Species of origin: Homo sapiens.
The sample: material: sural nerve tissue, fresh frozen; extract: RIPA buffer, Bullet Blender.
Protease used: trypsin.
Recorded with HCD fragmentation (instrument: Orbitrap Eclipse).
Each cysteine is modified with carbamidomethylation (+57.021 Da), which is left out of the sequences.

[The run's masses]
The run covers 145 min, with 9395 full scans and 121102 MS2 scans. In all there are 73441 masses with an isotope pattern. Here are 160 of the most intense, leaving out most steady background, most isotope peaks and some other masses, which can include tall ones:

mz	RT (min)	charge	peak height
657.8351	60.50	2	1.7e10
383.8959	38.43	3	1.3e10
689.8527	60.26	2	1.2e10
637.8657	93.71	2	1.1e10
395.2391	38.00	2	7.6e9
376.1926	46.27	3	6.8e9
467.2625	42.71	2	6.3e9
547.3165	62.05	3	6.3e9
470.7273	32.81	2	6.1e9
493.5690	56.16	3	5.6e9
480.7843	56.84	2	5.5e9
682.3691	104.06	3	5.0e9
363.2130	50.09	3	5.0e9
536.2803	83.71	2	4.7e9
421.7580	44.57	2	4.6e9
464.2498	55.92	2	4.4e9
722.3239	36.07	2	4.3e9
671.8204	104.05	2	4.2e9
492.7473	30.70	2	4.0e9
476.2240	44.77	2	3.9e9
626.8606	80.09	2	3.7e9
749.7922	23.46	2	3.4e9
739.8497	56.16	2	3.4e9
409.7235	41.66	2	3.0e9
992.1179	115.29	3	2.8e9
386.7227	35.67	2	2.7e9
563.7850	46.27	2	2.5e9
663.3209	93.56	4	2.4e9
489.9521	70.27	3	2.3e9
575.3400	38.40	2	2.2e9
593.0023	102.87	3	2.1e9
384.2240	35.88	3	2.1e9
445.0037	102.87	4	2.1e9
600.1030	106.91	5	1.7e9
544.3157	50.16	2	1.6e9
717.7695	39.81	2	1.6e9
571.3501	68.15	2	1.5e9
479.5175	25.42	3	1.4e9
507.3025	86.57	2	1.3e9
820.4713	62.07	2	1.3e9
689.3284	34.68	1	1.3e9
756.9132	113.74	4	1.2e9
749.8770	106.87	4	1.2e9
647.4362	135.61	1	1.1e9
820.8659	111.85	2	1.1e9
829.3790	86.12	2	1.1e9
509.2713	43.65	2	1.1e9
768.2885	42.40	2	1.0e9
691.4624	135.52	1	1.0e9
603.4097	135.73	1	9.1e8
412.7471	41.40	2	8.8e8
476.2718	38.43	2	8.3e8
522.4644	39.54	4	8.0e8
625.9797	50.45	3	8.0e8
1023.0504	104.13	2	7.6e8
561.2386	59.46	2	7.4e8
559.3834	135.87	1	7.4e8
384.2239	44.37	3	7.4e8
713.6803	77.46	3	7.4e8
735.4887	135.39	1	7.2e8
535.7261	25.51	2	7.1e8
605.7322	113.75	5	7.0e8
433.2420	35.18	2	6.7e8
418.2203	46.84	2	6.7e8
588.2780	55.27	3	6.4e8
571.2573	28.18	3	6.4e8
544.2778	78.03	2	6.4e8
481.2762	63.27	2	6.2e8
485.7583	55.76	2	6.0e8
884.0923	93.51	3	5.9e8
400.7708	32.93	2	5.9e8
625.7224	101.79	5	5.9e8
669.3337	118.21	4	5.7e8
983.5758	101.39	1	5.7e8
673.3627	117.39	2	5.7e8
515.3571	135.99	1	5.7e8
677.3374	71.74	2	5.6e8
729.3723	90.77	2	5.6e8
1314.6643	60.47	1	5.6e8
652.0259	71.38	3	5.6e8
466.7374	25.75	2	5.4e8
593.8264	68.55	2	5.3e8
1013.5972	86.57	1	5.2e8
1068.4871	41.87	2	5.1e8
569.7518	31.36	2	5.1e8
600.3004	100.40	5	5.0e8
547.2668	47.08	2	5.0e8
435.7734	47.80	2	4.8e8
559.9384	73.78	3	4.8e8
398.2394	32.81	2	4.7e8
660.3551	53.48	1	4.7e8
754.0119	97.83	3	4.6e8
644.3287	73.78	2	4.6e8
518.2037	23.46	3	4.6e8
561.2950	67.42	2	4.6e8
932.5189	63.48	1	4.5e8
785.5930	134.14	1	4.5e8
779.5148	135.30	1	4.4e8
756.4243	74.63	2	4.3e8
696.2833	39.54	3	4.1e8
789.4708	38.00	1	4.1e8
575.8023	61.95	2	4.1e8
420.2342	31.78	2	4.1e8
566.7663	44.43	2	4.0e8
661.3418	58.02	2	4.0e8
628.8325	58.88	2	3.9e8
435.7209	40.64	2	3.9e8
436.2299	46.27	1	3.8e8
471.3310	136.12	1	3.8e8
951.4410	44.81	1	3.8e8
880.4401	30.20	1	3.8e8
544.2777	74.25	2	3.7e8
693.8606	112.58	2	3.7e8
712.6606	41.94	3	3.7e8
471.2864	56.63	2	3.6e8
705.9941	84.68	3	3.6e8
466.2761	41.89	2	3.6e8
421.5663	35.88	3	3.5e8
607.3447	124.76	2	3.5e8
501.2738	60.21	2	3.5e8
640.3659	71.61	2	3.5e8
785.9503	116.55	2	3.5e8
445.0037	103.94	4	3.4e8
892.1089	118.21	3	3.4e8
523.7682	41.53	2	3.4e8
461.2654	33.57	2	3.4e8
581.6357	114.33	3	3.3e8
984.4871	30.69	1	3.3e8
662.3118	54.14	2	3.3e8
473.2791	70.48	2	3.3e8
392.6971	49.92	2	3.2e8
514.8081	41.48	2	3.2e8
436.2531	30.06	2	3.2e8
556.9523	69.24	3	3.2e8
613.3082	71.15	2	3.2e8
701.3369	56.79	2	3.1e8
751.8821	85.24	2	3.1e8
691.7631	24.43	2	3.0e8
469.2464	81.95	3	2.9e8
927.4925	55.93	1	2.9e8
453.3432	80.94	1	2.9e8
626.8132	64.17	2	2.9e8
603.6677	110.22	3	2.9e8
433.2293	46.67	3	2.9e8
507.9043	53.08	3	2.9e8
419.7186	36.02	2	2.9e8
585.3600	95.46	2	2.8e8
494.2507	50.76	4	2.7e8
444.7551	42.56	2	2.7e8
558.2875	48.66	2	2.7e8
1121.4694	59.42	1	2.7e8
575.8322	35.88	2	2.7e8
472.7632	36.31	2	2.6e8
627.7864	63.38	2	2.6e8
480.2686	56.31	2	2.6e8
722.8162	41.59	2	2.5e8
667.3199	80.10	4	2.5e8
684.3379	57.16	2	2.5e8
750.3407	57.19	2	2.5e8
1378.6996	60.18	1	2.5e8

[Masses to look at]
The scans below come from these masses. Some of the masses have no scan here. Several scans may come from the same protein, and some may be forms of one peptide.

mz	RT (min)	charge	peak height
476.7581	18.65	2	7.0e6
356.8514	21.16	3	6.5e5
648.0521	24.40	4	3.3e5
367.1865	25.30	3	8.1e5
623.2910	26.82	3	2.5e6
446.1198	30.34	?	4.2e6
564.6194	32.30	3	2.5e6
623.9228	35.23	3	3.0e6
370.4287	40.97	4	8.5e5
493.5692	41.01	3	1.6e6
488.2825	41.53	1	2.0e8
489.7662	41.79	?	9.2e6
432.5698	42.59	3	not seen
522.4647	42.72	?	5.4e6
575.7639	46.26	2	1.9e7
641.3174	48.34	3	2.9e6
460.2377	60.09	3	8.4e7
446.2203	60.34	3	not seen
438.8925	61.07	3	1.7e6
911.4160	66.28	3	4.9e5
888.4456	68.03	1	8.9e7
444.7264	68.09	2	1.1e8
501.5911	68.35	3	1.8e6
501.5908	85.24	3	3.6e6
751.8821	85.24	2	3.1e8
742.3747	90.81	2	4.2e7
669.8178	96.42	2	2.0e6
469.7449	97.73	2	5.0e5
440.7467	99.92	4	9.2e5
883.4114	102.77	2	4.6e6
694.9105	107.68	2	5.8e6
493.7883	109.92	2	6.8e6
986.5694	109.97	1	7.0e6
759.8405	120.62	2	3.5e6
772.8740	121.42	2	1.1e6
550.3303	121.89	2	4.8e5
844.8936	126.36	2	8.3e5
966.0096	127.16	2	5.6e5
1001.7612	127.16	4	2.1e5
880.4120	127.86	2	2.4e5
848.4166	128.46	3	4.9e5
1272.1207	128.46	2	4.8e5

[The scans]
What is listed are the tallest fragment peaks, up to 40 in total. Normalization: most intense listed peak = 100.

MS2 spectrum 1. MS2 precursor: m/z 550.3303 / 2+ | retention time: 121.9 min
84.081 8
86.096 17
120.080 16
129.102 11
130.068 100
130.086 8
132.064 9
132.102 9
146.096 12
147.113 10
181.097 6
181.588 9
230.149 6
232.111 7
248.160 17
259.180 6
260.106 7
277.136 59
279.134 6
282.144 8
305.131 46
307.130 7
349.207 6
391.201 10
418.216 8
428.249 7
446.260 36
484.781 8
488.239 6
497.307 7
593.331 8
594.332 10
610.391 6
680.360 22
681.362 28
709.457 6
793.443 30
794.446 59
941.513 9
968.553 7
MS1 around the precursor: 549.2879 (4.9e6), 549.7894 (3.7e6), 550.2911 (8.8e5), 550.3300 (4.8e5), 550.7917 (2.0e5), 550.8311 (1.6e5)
Candidates, best first: {"LLGNVLVCVL": "moderate"}
Assigned peaks: y1 = 132.10, y3 = 391.20, b5 = 497.31, b6 = 610.39, b7 = 709.46, b9 = 968.55, L/I immonium = 86.10

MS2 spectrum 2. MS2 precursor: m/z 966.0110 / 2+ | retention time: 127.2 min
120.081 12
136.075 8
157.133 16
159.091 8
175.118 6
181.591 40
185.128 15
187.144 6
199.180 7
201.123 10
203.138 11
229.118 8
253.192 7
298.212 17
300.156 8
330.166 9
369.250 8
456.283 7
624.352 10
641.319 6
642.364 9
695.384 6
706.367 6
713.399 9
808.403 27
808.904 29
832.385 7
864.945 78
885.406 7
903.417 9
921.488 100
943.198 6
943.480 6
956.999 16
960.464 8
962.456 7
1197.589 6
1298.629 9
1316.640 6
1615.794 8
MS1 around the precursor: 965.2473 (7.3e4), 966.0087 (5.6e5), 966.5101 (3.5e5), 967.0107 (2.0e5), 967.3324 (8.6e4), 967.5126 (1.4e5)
Candidates, best first: {"ALLASWATQDSATLDALLA": "very strong"}
Assigned peaks: y2 = 203.14, b2 = 185.13, b3 = 298.21, b4 = 369.25, b5 = 456.28, b6 = 642.36, b7 = 713.40, b13 = 1316.64, b16 = 1615.79, b6-H2O = 624.35, b7-H2O = 695.38, b12-H2O = 1197.59, b13-H2O = 1298.63, a2 = 157.13, precursor-H2O²⁺ = 957.00, int. LDA = 300.16, int. TLD = 330.17, W immonium = 159.09

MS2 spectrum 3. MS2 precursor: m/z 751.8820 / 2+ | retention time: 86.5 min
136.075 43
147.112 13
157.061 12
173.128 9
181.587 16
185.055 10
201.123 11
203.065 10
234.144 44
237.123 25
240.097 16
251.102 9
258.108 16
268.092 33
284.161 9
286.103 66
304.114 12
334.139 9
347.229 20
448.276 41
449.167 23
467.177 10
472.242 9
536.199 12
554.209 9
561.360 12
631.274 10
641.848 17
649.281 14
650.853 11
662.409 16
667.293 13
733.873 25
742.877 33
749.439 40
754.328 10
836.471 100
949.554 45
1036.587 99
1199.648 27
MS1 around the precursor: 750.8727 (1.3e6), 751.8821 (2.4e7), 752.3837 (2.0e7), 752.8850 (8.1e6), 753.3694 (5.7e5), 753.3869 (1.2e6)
Candidates, best first: {"DSTYSLSSTLTLSK": "very strong"}
Assigned peaks: y1 = 147.11, y2 = 234.14, y3 = 347.23, y4 = 448.28, y5 = 561.36, y6 = 662.41, y7 = 749.44, y8 = 836.47, y9 = 949.55, y10 = 1036.59, y11 = 1199.65, y12²⁺ = 650.85, b2 = 203.07, b3 = 304.11, b4 = 467.18, b5 = 554.21, b6 = 667.29, b7 = 754.33, y12-H2O²⁺ = 641.85, b2-H2O = 185.06, b3-H2O = 286.10, b4-H2O = 449.17, b5-H2O = 536.20, b6-H2O = 649.28, precursor-H2O²⁺ = 742.88, int. SL-CO = 173.13, int. SL = 201.12, int. YS = 251.10, Y immonium = 136.08

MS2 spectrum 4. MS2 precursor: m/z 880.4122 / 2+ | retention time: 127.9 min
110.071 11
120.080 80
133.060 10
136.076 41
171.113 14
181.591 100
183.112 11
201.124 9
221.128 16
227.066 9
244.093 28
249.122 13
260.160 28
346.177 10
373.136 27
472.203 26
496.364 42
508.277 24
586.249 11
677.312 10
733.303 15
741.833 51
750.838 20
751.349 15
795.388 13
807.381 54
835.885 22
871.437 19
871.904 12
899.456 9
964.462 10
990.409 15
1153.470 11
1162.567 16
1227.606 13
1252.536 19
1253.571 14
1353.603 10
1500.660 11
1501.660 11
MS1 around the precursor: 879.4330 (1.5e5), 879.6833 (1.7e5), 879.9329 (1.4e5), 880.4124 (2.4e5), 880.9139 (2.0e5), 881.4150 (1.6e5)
Candidates, best first: {"DQEVNFQEYVTFLGA": "very strong"}
Assigned peaks: y3 = 260.16, y5 = 508.28, y8 = 899.46, b2 = 244.09, b3 = 373.14, b4 = 472.20, b5 = 586.25, b6 = 733.30, b8 = 990.41, b9 = 1153.47, b10 = 1252.54, b11 = 1353.60, b12 = 1500.66, b2-NH3 = 227.07, precursor-NH3²⁺ = 871.90, int. LG = 171.11, int. VT-H2O = 183.11, int. VT = 201.12, int. TF-CO = 221.13, int. TF = 249.12, F immonium = 120.08, Y immonium = 136.08, b12+i = 1501.66

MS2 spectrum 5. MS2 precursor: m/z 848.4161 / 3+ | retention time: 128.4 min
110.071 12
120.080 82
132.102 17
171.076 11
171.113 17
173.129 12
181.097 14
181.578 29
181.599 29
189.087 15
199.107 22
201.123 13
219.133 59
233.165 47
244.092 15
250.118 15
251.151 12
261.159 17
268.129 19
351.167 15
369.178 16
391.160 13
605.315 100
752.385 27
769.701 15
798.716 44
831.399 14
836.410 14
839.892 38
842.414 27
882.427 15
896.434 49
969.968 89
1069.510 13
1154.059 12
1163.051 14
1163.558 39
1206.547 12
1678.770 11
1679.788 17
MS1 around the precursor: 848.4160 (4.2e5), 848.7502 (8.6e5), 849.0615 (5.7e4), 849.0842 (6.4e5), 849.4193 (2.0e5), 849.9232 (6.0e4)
Candidates, best first: {"LFDQFFGEHLLESDLFPTSTSL": "strong"}
Assigned peaks: y1 = 132.10, y2 = 219.13, y6 = 605.32, y7 = 752.39, b2 = 261.16, b14 = 1678.77, b14²⁺ = 839.89, b15²⁺ = 896.43, b16²⁺ = 969.97, b20²⁺ = 1163.05, y2-H2O = 201.12, b20-H2O²⁺ = 1154.06, a2 = 233.17, precursor-H2O³⁺ = 842.41, int. TS-H2O = 171.08, int. PT-CO = 171.11, int. PT-H2O = 181.10, int. TS = 189.09, int. PT = 199.11, int. DQ = 244.09, int. HL = 251.15, int. FDQ = 391.16, H immonium = 110.07, F immonium = 120.08

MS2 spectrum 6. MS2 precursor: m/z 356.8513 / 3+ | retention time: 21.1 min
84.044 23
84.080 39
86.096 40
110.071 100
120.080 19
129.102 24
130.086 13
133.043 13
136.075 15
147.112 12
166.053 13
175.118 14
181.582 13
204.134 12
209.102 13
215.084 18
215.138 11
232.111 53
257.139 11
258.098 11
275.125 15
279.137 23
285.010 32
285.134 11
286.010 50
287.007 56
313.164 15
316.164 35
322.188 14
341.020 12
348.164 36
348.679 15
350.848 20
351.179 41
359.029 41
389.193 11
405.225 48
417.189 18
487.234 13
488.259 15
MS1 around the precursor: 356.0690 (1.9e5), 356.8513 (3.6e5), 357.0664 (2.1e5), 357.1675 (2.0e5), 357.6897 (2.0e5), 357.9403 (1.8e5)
Candidates, best first: {"CVLAHHFGK": "very strong"}
Assigned peaks: y1 = 147.11, y2 = 204.13, y4 = 488.26, y5²⁺ = 313.16, y6²⁺ = 348.68, y7²⁺ = 405.23, y1-H2O = 129.10, y1-NH3 = 130.09, a1 = 133.04, a2 = 232.11, precursor-H2O³⁺ = 350.85, precursor-NH3³⁺ = 351.18, int. AH = 209.10, int. HF-CO = 257.14, int. HH = 275.13, int. HF = 285.13, int. LAH = 322.19, K-NH3 immonium = 84.08, L/I immonium = 86.10, H immonium = 110.07, F immonium = 120.08

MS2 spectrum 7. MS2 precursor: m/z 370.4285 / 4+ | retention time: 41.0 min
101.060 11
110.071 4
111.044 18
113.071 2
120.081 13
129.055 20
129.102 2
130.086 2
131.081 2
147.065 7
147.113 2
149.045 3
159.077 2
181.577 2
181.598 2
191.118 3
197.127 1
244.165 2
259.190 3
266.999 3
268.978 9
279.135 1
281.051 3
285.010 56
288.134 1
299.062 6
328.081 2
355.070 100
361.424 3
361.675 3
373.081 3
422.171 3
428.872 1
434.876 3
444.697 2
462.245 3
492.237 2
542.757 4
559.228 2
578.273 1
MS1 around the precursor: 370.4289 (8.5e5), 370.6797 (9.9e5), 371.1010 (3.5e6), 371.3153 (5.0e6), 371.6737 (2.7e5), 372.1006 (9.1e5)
Candidates, best first: {"GTFATLSELHCDK": "strong"}
Assigned peaks: y1 = 147.11, y3 = 422.17, y4 = 559.23, y7²⁺ = 444.70, b2 = 159.08, y1-H2O = 129.10, y1-NH3 = 130.09, y8-H2O²⁺ = 492.24, y9-H2O²⁺ = 542.76, y10-H2O²⁺ = 578.27, b3-H2O = 288.13, a2 = 131.08, H immonium = 110.07, F immonium = 120.08

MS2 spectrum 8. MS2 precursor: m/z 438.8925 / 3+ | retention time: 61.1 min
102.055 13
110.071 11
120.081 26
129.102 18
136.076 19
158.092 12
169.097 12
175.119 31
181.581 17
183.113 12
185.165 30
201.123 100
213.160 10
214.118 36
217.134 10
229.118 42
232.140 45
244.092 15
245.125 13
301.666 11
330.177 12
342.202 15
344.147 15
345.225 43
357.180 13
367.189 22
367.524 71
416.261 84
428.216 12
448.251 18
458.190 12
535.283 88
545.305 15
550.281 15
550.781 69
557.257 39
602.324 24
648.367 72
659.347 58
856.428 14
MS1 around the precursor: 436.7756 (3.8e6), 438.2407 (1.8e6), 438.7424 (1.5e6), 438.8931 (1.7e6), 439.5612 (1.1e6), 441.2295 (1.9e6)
Candidates, best first: {"VNVDEVGGEALGR": "very strong"}
Assigned peaks: y1 = 175.12, y2 = 232.14, y3 = 345.23, y4 = 416.26, y5 = 545.31, y6 = 602.32, y6²⁺ = 301.67, y7 = 659.35, y7²⁺ = 330.18, b2 = 214.12, b4 = 428.22, b5 = 557.26, y1-NH3 = 158.09, int. GGE = 244.09, int. VDE = 344.15, int. NVDE = 458.19, E immonium = 102.06
Likely interfering peptide: DLLSSVSR/2 at m/z 438.74, with b2 = 229.12, b3 = 342.20, y4 = 448.25, y5 = 535.28, y6 = 648.37

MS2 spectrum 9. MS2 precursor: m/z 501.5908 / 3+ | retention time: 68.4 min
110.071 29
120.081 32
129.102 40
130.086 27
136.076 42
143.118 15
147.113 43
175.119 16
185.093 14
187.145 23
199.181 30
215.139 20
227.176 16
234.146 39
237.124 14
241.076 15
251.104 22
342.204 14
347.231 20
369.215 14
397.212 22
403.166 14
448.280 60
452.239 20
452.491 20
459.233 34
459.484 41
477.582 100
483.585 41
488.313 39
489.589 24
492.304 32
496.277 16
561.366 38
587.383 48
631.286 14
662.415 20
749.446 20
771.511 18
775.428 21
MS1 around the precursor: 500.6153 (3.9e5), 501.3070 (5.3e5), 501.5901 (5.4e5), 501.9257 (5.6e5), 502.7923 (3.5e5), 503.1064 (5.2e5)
The same neutral mass as scan 3, at another charge, but 18 min earlier. The peaks in common include that scan's y1, y2, y3, y4, y5, y6 and y7.
Candidates, best first: {"DSTYSLSSTLTLSK": "very strong"}
Assigned peaks: y1 = 147.11, y2 = 234.15, y3 = 347.23, y4 = 448.28, y5 = 561.37, y6 = 662.42, y7 = 749.45, y1-H2O = 129.10, y1-NH3 = 130.09, Y immonium = 136.08

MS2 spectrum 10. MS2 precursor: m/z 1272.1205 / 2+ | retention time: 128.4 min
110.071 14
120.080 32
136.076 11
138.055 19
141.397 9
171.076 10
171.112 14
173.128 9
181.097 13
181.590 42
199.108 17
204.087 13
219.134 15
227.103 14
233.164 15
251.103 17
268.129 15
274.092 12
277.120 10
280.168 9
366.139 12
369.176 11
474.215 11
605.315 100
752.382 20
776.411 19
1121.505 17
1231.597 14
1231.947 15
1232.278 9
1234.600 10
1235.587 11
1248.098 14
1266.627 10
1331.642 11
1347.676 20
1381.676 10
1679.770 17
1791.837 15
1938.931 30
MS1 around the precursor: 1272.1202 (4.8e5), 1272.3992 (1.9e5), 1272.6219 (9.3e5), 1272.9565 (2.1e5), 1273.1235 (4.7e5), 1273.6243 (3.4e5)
Same neutral mass as scan 5, at another charge and at about the same time. Shared peaks include scan 5's y2, y6 and y7.
Candidates, best first: {"LFDQFFGEHLLESDLFPTSTSL": "strong"}
Assigned peaks: y2 = 219.13, y6 = 605.32, y7 = 752.38, b9 = 1121.51, b10 = 1234.60, b11 = 1347.68, b16 = 1938.93, a2 = 233.16, int. PT-CO = 171.11, int. PT-H2O = 181.10, int. PT = 199.11, H immonium = 110.07, F immonium = 120.08

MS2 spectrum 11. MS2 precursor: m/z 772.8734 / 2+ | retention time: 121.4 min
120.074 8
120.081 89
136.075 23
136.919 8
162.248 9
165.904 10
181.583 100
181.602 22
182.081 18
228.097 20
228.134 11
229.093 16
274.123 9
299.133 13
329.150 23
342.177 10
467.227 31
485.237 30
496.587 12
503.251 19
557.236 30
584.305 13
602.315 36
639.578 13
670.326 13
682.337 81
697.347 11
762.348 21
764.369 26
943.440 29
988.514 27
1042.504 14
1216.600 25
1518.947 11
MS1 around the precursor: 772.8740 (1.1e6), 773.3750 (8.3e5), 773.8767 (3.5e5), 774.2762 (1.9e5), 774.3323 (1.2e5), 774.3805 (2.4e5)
Candidates, best first: {"SGTASVVCLLNNFY": "very strong"}
Assigned peaks: y1 = 182.08, y2 = 329.15, y4 = 557.24, y5 = 670.33, y7 = 943.44, y8 = 1042.50, b6 = 503.25, b7 = 602.32, b8 = 762.35, b10 = 988.51, b12 = 1216.60, b3-H2O = 228.10, b4-H2O = 299.13, b6-H2O = 485.24, b7-H2O = 584.31, precursor-NH3²⁺ = 764.37, int. LN = 228.13, int. NN = 229.09, int. CL = 274.12, int. LNN = 342.18, F immonium = 120.08, Y immonium = 136.08

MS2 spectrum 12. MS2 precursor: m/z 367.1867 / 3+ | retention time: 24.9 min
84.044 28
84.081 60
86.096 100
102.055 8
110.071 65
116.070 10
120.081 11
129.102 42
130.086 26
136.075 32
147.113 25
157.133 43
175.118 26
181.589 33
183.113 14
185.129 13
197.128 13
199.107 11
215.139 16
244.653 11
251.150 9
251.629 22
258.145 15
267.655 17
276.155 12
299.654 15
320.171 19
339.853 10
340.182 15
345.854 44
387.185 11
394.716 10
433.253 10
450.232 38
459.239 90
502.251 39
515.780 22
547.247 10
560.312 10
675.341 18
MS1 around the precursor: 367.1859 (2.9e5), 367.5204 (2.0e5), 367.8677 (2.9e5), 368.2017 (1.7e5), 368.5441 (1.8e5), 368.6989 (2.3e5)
Candidates, best first: {"M(+15.99)VHLTPEEK": "strong"}
Assigned peaks: y1 = 147.11, y2 = 276.16, y4 = 502.25, y4²⁺ = 251.63, b5²⁺ = 299.65, y1-H2O = 129.10, y1-NH3 = 130.09, y2-H2O = 258.15, y3-H2O = 387.19, b2-CH4SO = 183.11, b3-CH4SO = 320.17, b4-CH4SO = 433.25, precursor-CH4SO³⁺ = 345.85, E-H2O immonium = 84.04, K-NH3 immonium = 84.08, L/I immonium = 86.10, E immonium = 102.06, H immonium = 110.07

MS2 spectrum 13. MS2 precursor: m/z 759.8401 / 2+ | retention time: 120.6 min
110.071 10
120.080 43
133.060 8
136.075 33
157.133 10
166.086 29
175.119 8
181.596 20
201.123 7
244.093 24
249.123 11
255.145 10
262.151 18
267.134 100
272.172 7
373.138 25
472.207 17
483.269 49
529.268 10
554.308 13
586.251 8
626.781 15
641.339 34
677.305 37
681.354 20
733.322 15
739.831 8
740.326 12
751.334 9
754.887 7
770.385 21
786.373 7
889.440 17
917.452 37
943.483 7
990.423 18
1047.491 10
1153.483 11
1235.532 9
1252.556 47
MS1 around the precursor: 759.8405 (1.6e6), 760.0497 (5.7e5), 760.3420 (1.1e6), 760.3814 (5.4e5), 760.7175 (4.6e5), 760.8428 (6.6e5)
Against scan 4, this peptide measures about 241.14 Da lighter. The peaks in common include scan 4's b2, b3, b4, b5, b8, b9 and b10. Shifted by that mass: scan 4's y5 to 267.13 (y2 here).
Candidates, best first: {"DQEVNFQEYVTF": "very strong"}
Assigned peaks: y1 = 166.09, y2 = 267.13, y4 = 529.27, y6 = 786.37, y8 = 1047.49, b2 = 244.09, b3 = 373.14, b4 = 472.21, b5 = 586.25, b6 = 733.32, b8 = 990.42, b9 = 1153.48, b10 = 1252.56, y2-H2O = 249.12, b10-NH3 = 1235.53, precursor-NH3²⁺ = 751.33, int. VT = 201.12, F immonium = 120.08, Y immonium = 136.08

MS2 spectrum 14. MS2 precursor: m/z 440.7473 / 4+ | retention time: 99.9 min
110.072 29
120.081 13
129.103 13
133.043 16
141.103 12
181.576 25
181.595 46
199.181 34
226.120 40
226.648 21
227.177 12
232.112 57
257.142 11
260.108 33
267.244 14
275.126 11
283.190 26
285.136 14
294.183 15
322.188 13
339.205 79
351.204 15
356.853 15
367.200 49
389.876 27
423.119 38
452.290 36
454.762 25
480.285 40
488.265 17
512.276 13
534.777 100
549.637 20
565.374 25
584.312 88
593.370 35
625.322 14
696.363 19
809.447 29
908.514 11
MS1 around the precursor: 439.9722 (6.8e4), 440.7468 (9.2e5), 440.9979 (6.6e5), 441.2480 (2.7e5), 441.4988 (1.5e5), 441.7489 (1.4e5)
Candidates, best first: {"LLGN(-17.03)VLVCVLAHHFGK": "moderate"}
Assigned peaks: y3 = 351.20, y4 = 488.27, y5 = 625.32, y6 = 696.36, y7 = 809.45, y8 = 908.51, y8²⁺ = 454.76, y9²⁺ = 534.78, y9³⁺ = 356.85, y10²⁺ = 584.31, y10³⁺ = 389.88, y15³⁺ = 549.64, b2 = 227.18, b5 = 480.29, b6 = 593.37, y1-H2O = 129.10, a2 = 199.18, a5 = 452.29, a6 = 565.37, int. VC-CO = 232.11, int. HF-CO = 257.14, int. VC = 260.11, int. HH = 275.13, int. HF = 285.14, int. LAH = 322.19, int. LGN(-17.03)V = 367.20, H immonium = 110.07, F immonium = 120.08, C(cam) immonium = 133.04

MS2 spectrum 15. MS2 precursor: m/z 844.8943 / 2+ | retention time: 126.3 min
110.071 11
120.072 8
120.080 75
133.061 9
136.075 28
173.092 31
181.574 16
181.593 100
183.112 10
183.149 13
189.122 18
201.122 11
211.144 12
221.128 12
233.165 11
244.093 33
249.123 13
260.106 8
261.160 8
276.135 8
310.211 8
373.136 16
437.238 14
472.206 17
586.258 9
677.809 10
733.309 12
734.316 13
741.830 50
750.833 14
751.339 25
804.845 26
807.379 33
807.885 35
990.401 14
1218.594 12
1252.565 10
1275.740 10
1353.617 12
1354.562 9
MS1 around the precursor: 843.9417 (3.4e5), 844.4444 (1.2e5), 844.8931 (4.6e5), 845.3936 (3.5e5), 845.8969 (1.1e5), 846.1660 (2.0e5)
Against scan 4, the neutral mass is about 71.04 Da lighter. Recurring here: scan 4's b2, b3, b4, b5, b6, b8 and b11. Shifted by that mass: scan 4's y3 to 189.12 (y2 here), y5 to 437.24 (y4 here).
Candidates, best first: {"DQEVNFQEYVTFLG": "very strong"}
Assigned peaks: y2 = 189.12, y4 = 437.24, b2 = 244.09, b3 = 373.14, b4 = 472.21, b5 = 586.26, b6 = 733.31, b8 = 990.40, b10 = 1252.57, b11 = 1353.62, F immonium = 120.08, Y immonium = 136.08

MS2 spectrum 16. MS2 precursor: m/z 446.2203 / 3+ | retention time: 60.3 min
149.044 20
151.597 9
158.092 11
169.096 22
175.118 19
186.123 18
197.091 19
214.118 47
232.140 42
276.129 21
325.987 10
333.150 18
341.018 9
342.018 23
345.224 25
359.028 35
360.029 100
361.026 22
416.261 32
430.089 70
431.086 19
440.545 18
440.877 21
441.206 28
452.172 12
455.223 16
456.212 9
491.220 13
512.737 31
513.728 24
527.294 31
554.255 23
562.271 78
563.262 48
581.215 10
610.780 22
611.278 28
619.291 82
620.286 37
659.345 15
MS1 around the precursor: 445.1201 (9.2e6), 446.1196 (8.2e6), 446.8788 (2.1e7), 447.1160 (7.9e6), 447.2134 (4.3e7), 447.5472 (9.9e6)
Compared with scan 8, this peptide measures about 21.98 Da heavier. Recurring here: scan 8's b2, y1, y2, y3, y4 and y7.
Candidates, best first: {"VNVDEVGGEALGR with a sodium ion in place of a proton (+21.982 Da); the site is not settled": "strong"}
Assigned peaks: y1 = 175.12, y2 = 232.14, y3 = 345.22, y4 = 416.26, y7 = 659.35, y10²⁺ = 512.74, y11²⁺ = 562.27, y12²⁺ = 619.29, b2 = 214.12, y1-NH3 = 158.09, y5-H2O = 527.29, y12-NH3²⁺ = 610.78, b2-NH3 = 197.09, a2 = 186.12, precursor-NH3³⁺ = 440.55, precursor-NH3³⁺+i = 440.88, y12-NH3²⁺+i = 611.28

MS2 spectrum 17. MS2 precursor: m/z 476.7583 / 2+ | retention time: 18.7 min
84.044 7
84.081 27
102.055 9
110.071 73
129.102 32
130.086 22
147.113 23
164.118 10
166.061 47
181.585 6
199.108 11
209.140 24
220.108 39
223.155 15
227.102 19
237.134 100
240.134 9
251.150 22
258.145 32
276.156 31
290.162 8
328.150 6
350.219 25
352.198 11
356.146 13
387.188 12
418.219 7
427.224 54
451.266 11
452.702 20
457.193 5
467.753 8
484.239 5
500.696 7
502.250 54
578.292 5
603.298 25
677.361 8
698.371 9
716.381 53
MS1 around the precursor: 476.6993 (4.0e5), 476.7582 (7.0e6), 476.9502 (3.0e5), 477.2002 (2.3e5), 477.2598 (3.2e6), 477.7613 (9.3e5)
Compared with scan 12, the neutral mass is about 147.04 Da lighter. The peaks in common include scan 12's y1, y2 and y4.
Candidates, best first: {"VHLTPEEK": "very strong"}
Assigned peaks: y1 = 147.11, y2 = 276.16, y4 = 502.25, y5 = 603.30, y6 = 716.38, y7²⁺ = 427.22, b2 = 237.13, b3 = 350.22, b4 = 451.27, b6 = 677.36, y1-H2O = 129.10, y1-NH3 = 130.09, y2-H2O = 258.15, y3-H2O = 387.19, y4-H2O = 484.24, y6-H2O = 698.37, y7-H2O²⁺ = 418.22, a2 = 209.14, precursor-H2O²⁺ = 467.75, int. TP = 199.11, int. HL-CO = 223.16, int. PE = 227.10, int. HL = 251.15, int. TPE = 328.15, int. HLT = 352.20, int. PEE = 356.15, int. TPEE = 457.19, E-H2O immonium = 84.04, K-NH3 immonium = 84.08, E immonium = 102.06, H immonium = 110.07

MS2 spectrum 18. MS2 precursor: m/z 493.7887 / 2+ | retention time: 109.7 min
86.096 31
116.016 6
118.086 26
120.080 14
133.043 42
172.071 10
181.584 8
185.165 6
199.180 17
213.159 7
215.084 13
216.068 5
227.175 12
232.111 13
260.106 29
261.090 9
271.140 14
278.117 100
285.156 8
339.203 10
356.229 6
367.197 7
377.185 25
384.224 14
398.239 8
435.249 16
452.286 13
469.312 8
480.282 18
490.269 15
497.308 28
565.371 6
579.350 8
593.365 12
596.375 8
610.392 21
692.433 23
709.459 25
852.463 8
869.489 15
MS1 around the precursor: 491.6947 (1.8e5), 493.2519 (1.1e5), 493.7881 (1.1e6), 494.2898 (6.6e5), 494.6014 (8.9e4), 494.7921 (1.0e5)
Candidates, best first: {"LLGNVLVCV": "strong"}
Assigned peaks: y1 = 118.09, y2 = 278.12, y3 = 377.19, y4 = 490.27, b2 = 227.18, b4 = 398.24, b5 = 497.31, b6 = 610.39, b7 = 709.46, b8 = 869.49, y2-H2O = 260.11, b5-NH3 = 480.28, b6-NH3 = 593.37, b7-NH3 = 692.43, b8-NH3 = 852.46, a2 = 199.18, a5 = 469.31, int. GN = 172.07, int. VL-CO = 185.17, int. VL = 213.16, int. GNV = 271.14, int. LGN = 285.16, int. LGNV = 384.22, L/I immonium = 86.10, C(cam) immonium = 133.04

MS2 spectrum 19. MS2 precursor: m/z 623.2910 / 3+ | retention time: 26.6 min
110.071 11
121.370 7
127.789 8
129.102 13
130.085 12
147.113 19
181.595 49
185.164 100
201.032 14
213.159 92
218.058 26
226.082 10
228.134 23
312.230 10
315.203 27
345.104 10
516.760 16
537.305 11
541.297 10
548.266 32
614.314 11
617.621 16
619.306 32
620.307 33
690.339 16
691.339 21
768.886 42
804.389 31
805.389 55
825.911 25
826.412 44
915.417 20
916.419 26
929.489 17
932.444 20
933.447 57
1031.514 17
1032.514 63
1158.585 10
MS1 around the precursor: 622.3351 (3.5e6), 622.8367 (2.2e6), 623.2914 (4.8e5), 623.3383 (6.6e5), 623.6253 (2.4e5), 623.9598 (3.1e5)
Candidates, best first: {"GCNPSGHTQSVTTPEPAK": "strong"}
Assigned peaks: y1 = 147.11, y3 = 315.20, y5 = 541.30, y9 = 929.49, y11 = 1158.59, y15²⁺ = 768.89, y16²⁺ = 825.91, b2 = 218.06, y1-H2O = 129.10, y1-NH3 = 130.09, precursor-NH3³⁺ = 617.62, H immonium = 110.07, y16²⁺+i = 826.41
Likely interfering peptide: VLVQNAAGSQEK/2 at m/z 622.33, with b2 = 213.16, b3 = 312.23, y5 = 548.27, y6 = 619.31, y7 = 690.34, y8 = 804.39, y9 = 932.44, y10 = 1031.51

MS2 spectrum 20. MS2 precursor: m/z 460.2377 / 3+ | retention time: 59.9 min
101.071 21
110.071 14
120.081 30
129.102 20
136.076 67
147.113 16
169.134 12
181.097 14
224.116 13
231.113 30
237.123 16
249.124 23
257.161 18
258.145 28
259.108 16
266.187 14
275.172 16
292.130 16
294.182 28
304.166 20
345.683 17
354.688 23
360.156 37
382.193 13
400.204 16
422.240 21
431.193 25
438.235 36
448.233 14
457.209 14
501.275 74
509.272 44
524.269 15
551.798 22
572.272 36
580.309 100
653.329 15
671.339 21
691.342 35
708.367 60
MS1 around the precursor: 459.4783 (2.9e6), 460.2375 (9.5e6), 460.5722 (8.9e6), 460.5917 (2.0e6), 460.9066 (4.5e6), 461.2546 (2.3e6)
Candidates, best first: {"EFTPPVQAAYQK": "very strong"}
Assigned peaks: y1 = 147.11, y2 = 275.17, y3 = 438.24, y4 = 509.27, y5 = 580.31, y6 = 708.37, y6²⁺ = 354.69, y9²⁺ = 501.28, y10²⁺ = 551.80, b5 = 572.27, b6 = 671.34, y1-H2O = 129.10, y2-H2O = 257.16, y2-NH3 = 258.15, y6-NH3 = 691.34, b2-H2O = 259.11, b3-H2O = 360.16, b4-H2O = 457.21, b6-H2O = 653.33, a2 = 249.12, int. YQ = 292.13, int. PPV = 294.18, int. PPVQ = 422.24, Q immonium = 101.07, F immonium = 120.08, Y immonium = 136.08

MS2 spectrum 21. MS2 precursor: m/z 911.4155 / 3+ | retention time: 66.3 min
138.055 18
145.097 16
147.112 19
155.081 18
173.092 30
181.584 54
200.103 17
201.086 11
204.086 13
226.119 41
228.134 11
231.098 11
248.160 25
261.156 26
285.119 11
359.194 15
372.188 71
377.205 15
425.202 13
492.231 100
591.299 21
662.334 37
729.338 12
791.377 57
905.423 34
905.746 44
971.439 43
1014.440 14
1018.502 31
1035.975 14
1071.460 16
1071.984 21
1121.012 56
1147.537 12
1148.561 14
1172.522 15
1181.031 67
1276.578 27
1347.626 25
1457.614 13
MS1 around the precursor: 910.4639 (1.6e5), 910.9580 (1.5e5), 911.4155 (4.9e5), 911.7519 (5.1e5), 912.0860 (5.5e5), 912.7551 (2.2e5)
Candidates, best first: {"ATAQPPTETGESSQAEENIEAVDETK": "very strong"}
Assigned peaks: y1 = 147.11, y2 = 248.16, y3 = 377.21, y4 = 492.23, y5 = 591.30, y6 = 662.33, y7 = 791.38, y9 = 1018.50, y10 = 1147.54, y11 = 1276.58, y12 = 1347.63, y22²⁺ = 1181.03, b2 = 173.09, b4 = 372.19, y3-H2O = 359.19, y13-H2O²⁺ = 729.34, y22-NH3²⁺ = 1172.52, b2-H2O = 155.08, b3-H2O = 226.12, a2 = 145.10, precursor-NH3³⁺ = 905.75, int. AQ = 200.10, int. AE = 201.09, int. NI = 228.13, int. TE = 231.10, int. PPTE = 425.20

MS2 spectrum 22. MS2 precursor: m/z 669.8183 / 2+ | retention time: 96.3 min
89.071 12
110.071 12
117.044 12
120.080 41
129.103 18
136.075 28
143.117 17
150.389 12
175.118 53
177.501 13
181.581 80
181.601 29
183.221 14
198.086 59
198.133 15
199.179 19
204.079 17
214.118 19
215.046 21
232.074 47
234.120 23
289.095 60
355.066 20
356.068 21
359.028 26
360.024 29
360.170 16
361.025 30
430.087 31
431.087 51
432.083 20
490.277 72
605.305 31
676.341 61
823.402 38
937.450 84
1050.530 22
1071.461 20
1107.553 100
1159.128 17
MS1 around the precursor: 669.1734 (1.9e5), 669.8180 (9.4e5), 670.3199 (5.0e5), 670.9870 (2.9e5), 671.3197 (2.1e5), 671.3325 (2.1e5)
Candidates, best first: {"ACGLNFADLMAR": "very strong"}
Assigned peaks: y1 = 175.12, y4 = 490.28, y5 = 605.31, y6 = 676.34, y7 = 823.40, y8 = 937.45, y9 = 1050.53, y10 = 1107.55, b2 = 232.07, b3 = 289.10, y3-NH3 = 360.17, a2 = 204.08, F immonium = 120.08

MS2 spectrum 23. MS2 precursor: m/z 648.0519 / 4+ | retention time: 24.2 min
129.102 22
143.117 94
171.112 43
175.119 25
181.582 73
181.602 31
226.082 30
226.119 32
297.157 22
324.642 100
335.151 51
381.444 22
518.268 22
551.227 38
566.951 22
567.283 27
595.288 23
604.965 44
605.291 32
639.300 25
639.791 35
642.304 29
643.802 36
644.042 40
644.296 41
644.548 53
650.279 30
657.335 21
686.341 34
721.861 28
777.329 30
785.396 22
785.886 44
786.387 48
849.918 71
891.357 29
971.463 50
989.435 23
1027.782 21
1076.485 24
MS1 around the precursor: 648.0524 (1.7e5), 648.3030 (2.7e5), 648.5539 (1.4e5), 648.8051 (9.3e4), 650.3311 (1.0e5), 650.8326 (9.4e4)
Candidates, best first: {"AVASTVHNTHQPQAQQNEPSECR": "strong"}
Assigned peaks: y1 = 175.12, y2 = 335.15, y4 = 551.23, y5²⁺ = 324.64, y6 = 777.33, y7 = 891.36, b2 = 171.11, b13²⁺ = 686.34, b14²⁺ = 721.86, b15²⁺ = 785.89, b16²⁺ = 849.92, b16³⁺ = 566.95, b17³⁺ = 604.97, b18²⁺ = 971.46, a2 = 143.12, precursor-NH3⁴⁺ = 643.80, int. QP = 226.12, int. PQA = 297.16, b16³⁺+i = 567.28, b15²⁺+i = 786.39

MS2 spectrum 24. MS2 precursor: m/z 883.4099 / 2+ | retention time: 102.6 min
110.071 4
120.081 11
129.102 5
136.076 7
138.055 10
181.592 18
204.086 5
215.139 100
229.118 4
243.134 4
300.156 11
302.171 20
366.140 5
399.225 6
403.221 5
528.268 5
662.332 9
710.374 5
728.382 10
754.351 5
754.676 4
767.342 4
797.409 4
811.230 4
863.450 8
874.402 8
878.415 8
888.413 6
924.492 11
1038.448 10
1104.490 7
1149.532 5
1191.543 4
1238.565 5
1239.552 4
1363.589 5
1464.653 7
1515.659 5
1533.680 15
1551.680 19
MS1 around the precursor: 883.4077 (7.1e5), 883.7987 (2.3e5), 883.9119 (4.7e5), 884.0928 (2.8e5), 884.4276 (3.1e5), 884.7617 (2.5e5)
Candidates, best first: {"ADLVESLCSESTATSPV": "very strong"}
Assigned peaks: y2 = 215.14, y3 = 302.17, y4 = 403.22, y7 = 662.33, y9 = 878.42, y10 = 1038.45, y12 = 1238.57, b3 = 300.16, b4 = 399.23, b5 = 528.27, b7 = 728.38, b8 = 888.41, b10 = 1104.49, b13 = 1363.59, b14 = 1464.65, b15 = 1551.68, b7-H2O = 710.37, b15-H2O = 1533.68, precursor-H2O²⁺ = 874.40, int. DL = 229.12

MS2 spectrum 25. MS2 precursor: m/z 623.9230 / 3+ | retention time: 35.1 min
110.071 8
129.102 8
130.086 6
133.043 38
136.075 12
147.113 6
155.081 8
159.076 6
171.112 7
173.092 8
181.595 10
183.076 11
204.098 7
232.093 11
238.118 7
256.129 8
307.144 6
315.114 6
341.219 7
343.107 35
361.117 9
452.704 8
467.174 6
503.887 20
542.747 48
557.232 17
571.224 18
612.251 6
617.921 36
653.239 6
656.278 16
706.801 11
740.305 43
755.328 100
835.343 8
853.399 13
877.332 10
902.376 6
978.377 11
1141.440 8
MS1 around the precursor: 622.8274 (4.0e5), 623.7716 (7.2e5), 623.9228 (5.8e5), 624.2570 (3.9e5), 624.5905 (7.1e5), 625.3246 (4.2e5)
Candidates, best first: {"EACPTGLYTHSGECCK": "very strong"}
Assigned peaks: y1 = 147.11, y2 = 307.14, y3 = 467.17, y5 = 653.24, y7 = 877.33, y8 = 978.38, y9 = 1141.44, y9²⁺ = 571.22, y11²⁺ = 656.28, y12²⁺ = 706.80, y13²⁺ = 755.33, y13³⁺ = 503.89, y14²⁺ = 835.34, y14³⁺ = 557.23, b3 = 361.12, y1-H2O = 129.10, y1-NH3 = 130.09, b2-H2O = 183.08, b3-H2O = 343.11, a2 = 173.09, precursor-H2O³⁺ = 617.92, int. TG = 159.08, int. GL = 171.11, int. PTG-H2O = 238.12, int. PTG = 256.13, H immonium = 110.07, C(cam) immonium = 133.04, Y immonium = 136.08

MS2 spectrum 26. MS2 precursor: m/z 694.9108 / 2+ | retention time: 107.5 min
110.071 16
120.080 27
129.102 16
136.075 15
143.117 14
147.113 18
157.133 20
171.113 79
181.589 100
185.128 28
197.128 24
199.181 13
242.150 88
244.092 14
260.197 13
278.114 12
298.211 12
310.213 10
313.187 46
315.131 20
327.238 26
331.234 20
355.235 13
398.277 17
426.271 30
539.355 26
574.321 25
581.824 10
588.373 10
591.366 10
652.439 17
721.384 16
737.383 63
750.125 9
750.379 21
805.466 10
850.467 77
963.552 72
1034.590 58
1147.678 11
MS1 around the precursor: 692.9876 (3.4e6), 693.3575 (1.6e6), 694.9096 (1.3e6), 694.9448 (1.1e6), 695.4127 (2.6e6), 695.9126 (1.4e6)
Candidates, best first: {"LGALALIYNEALK": "very strong"}
Assigned peaks: y1 = 147.11, y2 = 260.20, y3 = 331.23, y5 = 574.32, y6 = 737.38, y7 = 850.47, y8 = 963.55, y9 = 1034.59, y10 = 1147.68, b2 = 171.11, b3 = 242.15, b4 = 355.24, b5 = 426.27, b6 = 539.36, b7 = 652.44, y1-H2O = 129.10, a2 = 143.12, a4 = 327.24, a5 = 398.28, int. AL-CO = 157.13, int. AL = 185.13, int. NE = 244.09, int. YN = 278.11, int. LAL = 298.21, int. GALA = 313.19, int. NEA = 315.13, Y immonium = 136.08

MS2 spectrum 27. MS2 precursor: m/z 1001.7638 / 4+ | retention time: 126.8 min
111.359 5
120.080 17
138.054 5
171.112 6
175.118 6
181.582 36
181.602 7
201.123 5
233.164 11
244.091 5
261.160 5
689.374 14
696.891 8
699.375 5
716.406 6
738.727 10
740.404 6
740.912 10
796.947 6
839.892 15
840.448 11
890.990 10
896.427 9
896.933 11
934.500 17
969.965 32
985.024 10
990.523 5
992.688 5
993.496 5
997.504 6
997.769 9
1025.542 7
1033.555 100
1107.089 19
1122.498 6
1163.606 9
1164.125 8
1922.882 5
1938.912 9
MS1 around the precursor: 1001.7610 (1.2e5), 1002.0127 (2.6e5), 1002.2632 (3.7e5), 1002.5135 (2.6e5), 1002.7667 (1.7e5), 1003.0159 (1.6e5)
Compared with scan 5, the neutral mass is about 1460.80 Da heavier. Recurring here: scan 5's b2, b14²⁺, b15²⁺ and b16²⁺.
Candidates, best first: {"LFDQFFGEHLLESDLFPTSTSLSPFYLRPPSFLR": "strong"}
Assigned peaks: y1 = 175.12, y6 = 716.41, y11²⁺ = 696.89, y12²⁺ = 740.40, y13²⁺ = 796.95, y15²⁺ = 890.99, y16²⁺ = 934.50, y17²⁺ = 985.02, y18²⁺ = 1033.56, y18³⁺ = 689.37, y19²⁺ = 1107.09, b2 = 261.16, b14²⁺ = 839.89, b15²⁺ = 896.43, b16 = 1938.91, b16²⁺ = 969.97, y6-NH3 = 699.38, a2 = 233.16, precursor-NH3⁴⁺ = 997.50, int. SL = 201.12, int. DQ = 244.09, F immonium = 120.08, y12²⁺+i = 740.91, b15²⁺+i = 896.93

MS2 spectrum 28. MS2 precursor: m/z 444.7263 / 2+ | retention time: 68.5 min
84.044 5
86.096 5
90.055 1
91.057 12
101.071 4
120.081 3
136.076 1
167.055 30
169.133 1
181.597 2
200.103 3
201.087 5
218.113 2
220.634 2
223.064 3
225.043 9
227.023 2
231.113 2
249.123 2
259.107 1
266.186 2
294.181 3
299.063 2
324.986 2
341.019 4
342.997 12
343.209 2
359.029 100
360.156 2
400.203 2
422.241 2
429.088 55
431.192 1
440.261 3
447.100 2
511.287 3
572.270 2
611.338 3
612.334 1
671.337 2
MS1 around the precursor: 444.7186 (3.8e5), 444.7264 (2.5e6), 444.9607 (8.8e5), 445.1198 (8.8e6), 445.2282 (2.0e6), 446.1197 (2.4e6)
Relative to scan 20, the neutral mass is about 490.25 Da lighter. The peaks in common include that scan's b5 and b6. Moved by the same mass: that scan's y5 to 90.06 (y1 here), y6 to 218.11 (y2 here).
Candidates, best first: {"EFTPPVQA": "strong"}
Assigned peaks: y1 = 90.06, y2 = 218.11, y5 = 511.29, y6 = 612.33, b5 = 572.27, b6 = 671.34, y2-H2O = 200.10, y2-NH3 = 201.09, b2-H2O = 259.11, b3-H2O = 360.16, a2 = 249.12, E-H2O immonium = 84.04, Q immonium = 101.07, F immonium = 120.08

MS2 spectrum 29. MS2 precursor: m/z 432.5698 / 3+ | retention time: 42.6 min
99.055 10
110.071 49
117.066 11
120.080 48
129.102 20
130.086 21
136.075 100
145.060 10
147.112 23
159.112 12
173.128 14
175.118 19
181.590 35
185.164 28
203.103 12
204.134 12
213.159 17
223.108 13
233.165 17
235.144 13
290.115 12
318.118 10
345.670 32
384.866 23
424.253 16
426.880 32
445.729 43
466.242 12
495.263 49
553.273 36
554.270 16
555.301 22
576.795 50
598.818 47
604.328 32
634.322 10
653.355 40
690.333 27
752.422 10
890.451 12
Candidates, best first: {"VSEGNHDIALIK": "strong"}
Assigned peaks: y1 = 147.11, y10²⁺ = 555.30, y11²⁺ = 598.82, y1-H2O = 129.10, y1-NH3 = 130.09, a2 = 159.11, H immonium = 110.07
Likely interfering peptide: GSYVSIHSSGFR/3 at m/z 432.88, with b2 = 145.06, y1 = 175.12, y4 = 466.24, y5 = 553.27, y6 = 690.33, y8 = 890.45

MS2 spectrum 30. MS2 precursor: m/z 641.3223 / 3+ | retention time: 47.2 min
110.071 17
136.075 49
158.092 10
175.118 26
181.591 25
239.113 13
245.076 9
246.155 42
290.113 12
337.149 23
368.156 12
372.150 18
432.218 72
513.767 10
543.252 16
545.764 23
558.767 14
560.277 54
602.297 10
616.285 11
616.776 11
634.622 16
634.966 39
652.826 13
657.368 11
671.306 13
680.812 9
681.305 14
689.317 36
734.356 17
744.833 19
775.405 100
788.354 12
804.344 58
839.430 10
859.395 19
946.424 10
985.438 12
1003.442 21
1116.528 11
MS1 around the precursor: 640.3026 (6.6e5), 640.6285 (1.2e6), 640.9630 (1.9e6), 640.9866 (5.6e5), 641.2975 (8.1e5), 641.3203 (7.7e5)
Candidates, best first: {"ISNDGLQMEKDESSLKK": "weak", "PM(+15.99)TAEELREREFLER": "very weak"}
Assigned peaks (first sequence): b8 = 859.40, b10 = 1116.53, b10²⁺ = 558.77, b11²⁺ = 616.29, b12²⁺ = 680.81, y11-H2O²⁺ = 652.83
Likely interfering peptide: GSYLTHEASGLDEQGEAR/3 at m/z 640.63, with y1 = 175.12, y2 = 246.16, y4 = 432.22, y5 = 560.28, y6 = 689.32, b7 = 788.35, y7 = 804.34, b9 = 946.42, b10 = 1003.44

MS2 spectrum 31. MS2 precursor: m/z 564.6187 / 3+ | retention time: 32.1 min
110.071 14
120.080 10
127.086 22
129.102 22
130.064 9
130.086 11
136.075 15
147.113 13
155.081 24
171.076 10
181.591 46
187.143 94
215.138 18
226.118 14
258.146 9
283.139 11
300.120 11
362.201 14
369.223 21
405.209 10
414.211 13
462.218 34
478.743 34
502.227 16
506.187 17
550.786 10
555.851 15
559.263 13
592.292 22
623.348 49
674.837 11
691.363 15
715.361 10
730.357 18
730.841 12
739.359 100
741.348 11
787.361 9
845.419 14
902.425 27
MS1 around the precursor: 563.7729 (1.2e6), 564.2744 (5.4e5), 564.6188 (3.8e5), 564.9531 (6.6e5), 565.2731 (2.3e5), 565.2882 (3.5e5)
Candidates, best first: {"TIETRN(+0.98)GEVVTESQK": "strong"}
Assigned peaks: y1 = 147.11, y3 = 362.20, y5 = 592.29, y6 = 691.36, y12²⁺ = 674.84, y13²⁺ = 739.36, b2 = 215.14, b8 = 902.43, b10²⁺ = 550.79, y1-H2O = 129.10, y1-NH3 = 130.09, y2-NH3 = 258.15, y13-H2O²⁺ = 730.36, y13-NH3²⁺ = 730.84, a2 = 187.14, int. ETRN(+0.98) = 502.23

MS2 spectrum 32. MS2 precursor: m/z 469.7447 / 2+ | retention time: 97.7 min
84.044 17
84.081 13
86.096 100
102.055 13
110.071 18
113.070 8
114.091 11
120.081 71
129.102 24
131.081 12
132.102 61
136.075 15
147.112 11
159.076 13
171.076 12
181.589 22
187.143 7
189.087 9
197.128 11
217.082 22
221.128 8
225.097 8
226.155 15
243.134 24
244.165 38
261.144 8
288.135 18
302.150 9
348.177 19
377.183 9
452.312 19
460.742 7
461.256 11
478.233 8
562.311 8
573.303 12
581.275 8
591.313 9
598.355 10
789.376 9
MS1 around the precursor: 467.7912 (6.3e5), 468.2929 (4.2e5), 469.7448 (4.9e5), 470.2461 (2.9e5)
Candidates, best first: {"GTFATLSEL": "very strong"}
Assigned peaks: y1 = 132.10, y2 = 261.14, y3 = 348.18, y4 = 461.26, y5 = 562.31, b2 = 159.08, b4 = 377.18, b5 = 478.23, b6 = 591.31, y1-H2O = 114.09, y2-H2O = 243.13, b3-H2O = 288.14, b6-H2O = 573.30, b8-H2O = 789.38, a2 = 131.08, precursor-H2O²⁺ = 460.74, int. SE-CO = 189.09, int. SE = 217.08, E-H2O immonium = 84.04, L/I immonium = 86.10, E immonium = 102.06, F immonium = 120.08

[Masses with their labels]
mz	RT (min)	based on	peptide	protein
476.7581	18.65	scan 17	VHLTPEEK	HBB (or a close relative)
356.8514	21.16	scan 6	CVLAHHFGK	HBB (or a close relative)
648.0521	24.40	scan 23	AVASTVHNTHQPQAQQNEPSECR	PAPLN
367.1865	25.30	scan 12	M(+15.99)VHLTPEEK	HBB (or a close relative)
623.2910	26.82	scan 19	GCNPSGHTQSVTTPEPAK	BCAS1
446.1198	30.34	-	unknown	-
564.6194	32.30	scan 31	TIETRN(+0.98)GEVVTESQK	PRPH
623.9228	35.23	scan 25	EACPTGLYTHSGECCK	NGFR
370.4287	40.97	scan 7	GTFATLSELHCDK	HBB (or a close relative)
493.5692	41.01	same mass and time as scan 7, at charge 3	GTFATLSELHCDK	HBB (or a close relative)
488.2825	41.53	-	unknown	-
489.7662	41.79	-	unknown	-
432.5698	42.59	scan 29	VSEGNHDIALIK	KLKB1
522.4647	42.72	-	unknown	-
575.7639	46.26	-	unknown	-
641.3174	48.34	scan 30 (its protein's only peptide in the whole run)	ISNDGLQMEKDESSLKK (only a guess)	MID2, if the peptide is right (rests on one peptide)
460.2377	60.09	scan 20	EFTPPVQAAYQK	HBB (or a close relative)
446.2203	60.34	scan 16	VNVDEVGGEALGR with a sodium ion in place of a proton (+21.982 Da) (unlocalised)	HBB (or a close relative)
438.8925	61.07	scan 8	VNVDEVGGEALGR	HBB (or a close relative)
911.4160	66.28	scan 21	ATAQPPTETGESSQAEENIEAVDETK	GAP43
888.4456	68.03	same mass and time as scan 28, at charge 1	EFTPPVQA	HBB (or a close relative)
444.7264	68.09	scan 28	EFTPPVQA	HBB (or a close relative)
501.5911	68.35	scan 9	DSTYSLSSTLTLSK	Immunoglobulin kappa light chain (P0DOX7) (or a close relative)
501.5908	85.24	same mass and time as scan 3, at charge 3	DSTYSLSSTLTLSK	Immunoglobulin kappa light chain (P0DOX7) (or a close relative)
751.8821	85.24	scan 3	DSTYSLSSTLTLSK	Immunoglobulin kappa light chain (P0DOX7) (or a close relative)
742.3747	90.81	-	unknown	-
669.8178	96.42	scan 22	ACGLNFADLMAR	VAT1
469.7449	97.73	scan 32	GTFATLSEL	HBB (or a close relative)
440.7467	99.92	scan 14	LLGN(-17.03)VLVCVLAHHFGK (uncertain)	HBB (or a close relative), if the peptide is right
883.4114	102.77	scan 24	ADLVESLCSESTATSPV	NGFR
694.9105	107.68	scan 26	LGALALIYNEALK	S100A6
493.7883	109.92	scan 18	LLGNVLVCV	HBB (or a close relative)
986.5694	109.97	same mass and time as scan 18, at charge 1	LLGNVLVCV	HBB (or a close relative)
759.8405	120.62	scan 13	DQEVNFQEYVTF	S100A6
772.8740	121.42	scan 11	SGTASVVCLLNNFY	Immunoglobulin kappa light chain (P0DOX7) (or a close relative)
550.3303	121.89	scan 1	LLGNVLVCVL (uncertain)	HBB (or a close relative), if the peptide is right
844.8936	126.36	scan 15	DQEVNFQEYVTFLG	S100A6
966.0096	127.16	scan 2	ALLASWATQDSATLDALLA	NGFR
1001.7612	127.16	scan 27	LFDQFFGEHLLESDLFPTSTSLSPFYLRPPSFLR	CRYAB
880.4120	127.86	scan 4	DQEVNFQEYVTFLGA	S100A6
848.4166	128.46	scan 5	LFDQFFGEHLLESDLFPTSTSL	CRYAB
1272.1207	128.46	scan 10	LFDQFFGEHLLESDLFPTSTSL	CRYAB

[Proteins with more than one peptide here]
- Scans 2, 24 and 25: 3 peptides of Tumor necrosis factor receptor superfamily member 16 (NGFR, P08138). These scans cover residues 30-45, 385-403 and 411-427 of its 427 residues.
- Scans 3, 9 and 11: 2 peptides of Immunoglobulin kappa light chain (P0DOX7). These scans cover residues 127-140 and 170-183 of its 214 residues. Each could also come from a close relative.
- Scans 4, 13, 15 and 26: 4 peptides of Protein S100-A6 (S100A6, P06703). These scans cover residues 65-89 of its 90 residues.
- Scans 5, 10 and 27: 2 peptides of Alpha-crystallin B chain (CRYAB, P02511). These scans cover residues 23-56 of its 175 residues.
- Scans 6, 7, 8, 12, 16, 17, 18, 20, 28 and 32: 9 peptides of Hemoglobin subunit beta (HBB, P68871). These scans cover residues 1-9, 19-31, 84-96 and 106-133 of its 147 residues. 3 of the peptides could also come from a close relative. Scans 1 and 14 may belong here too.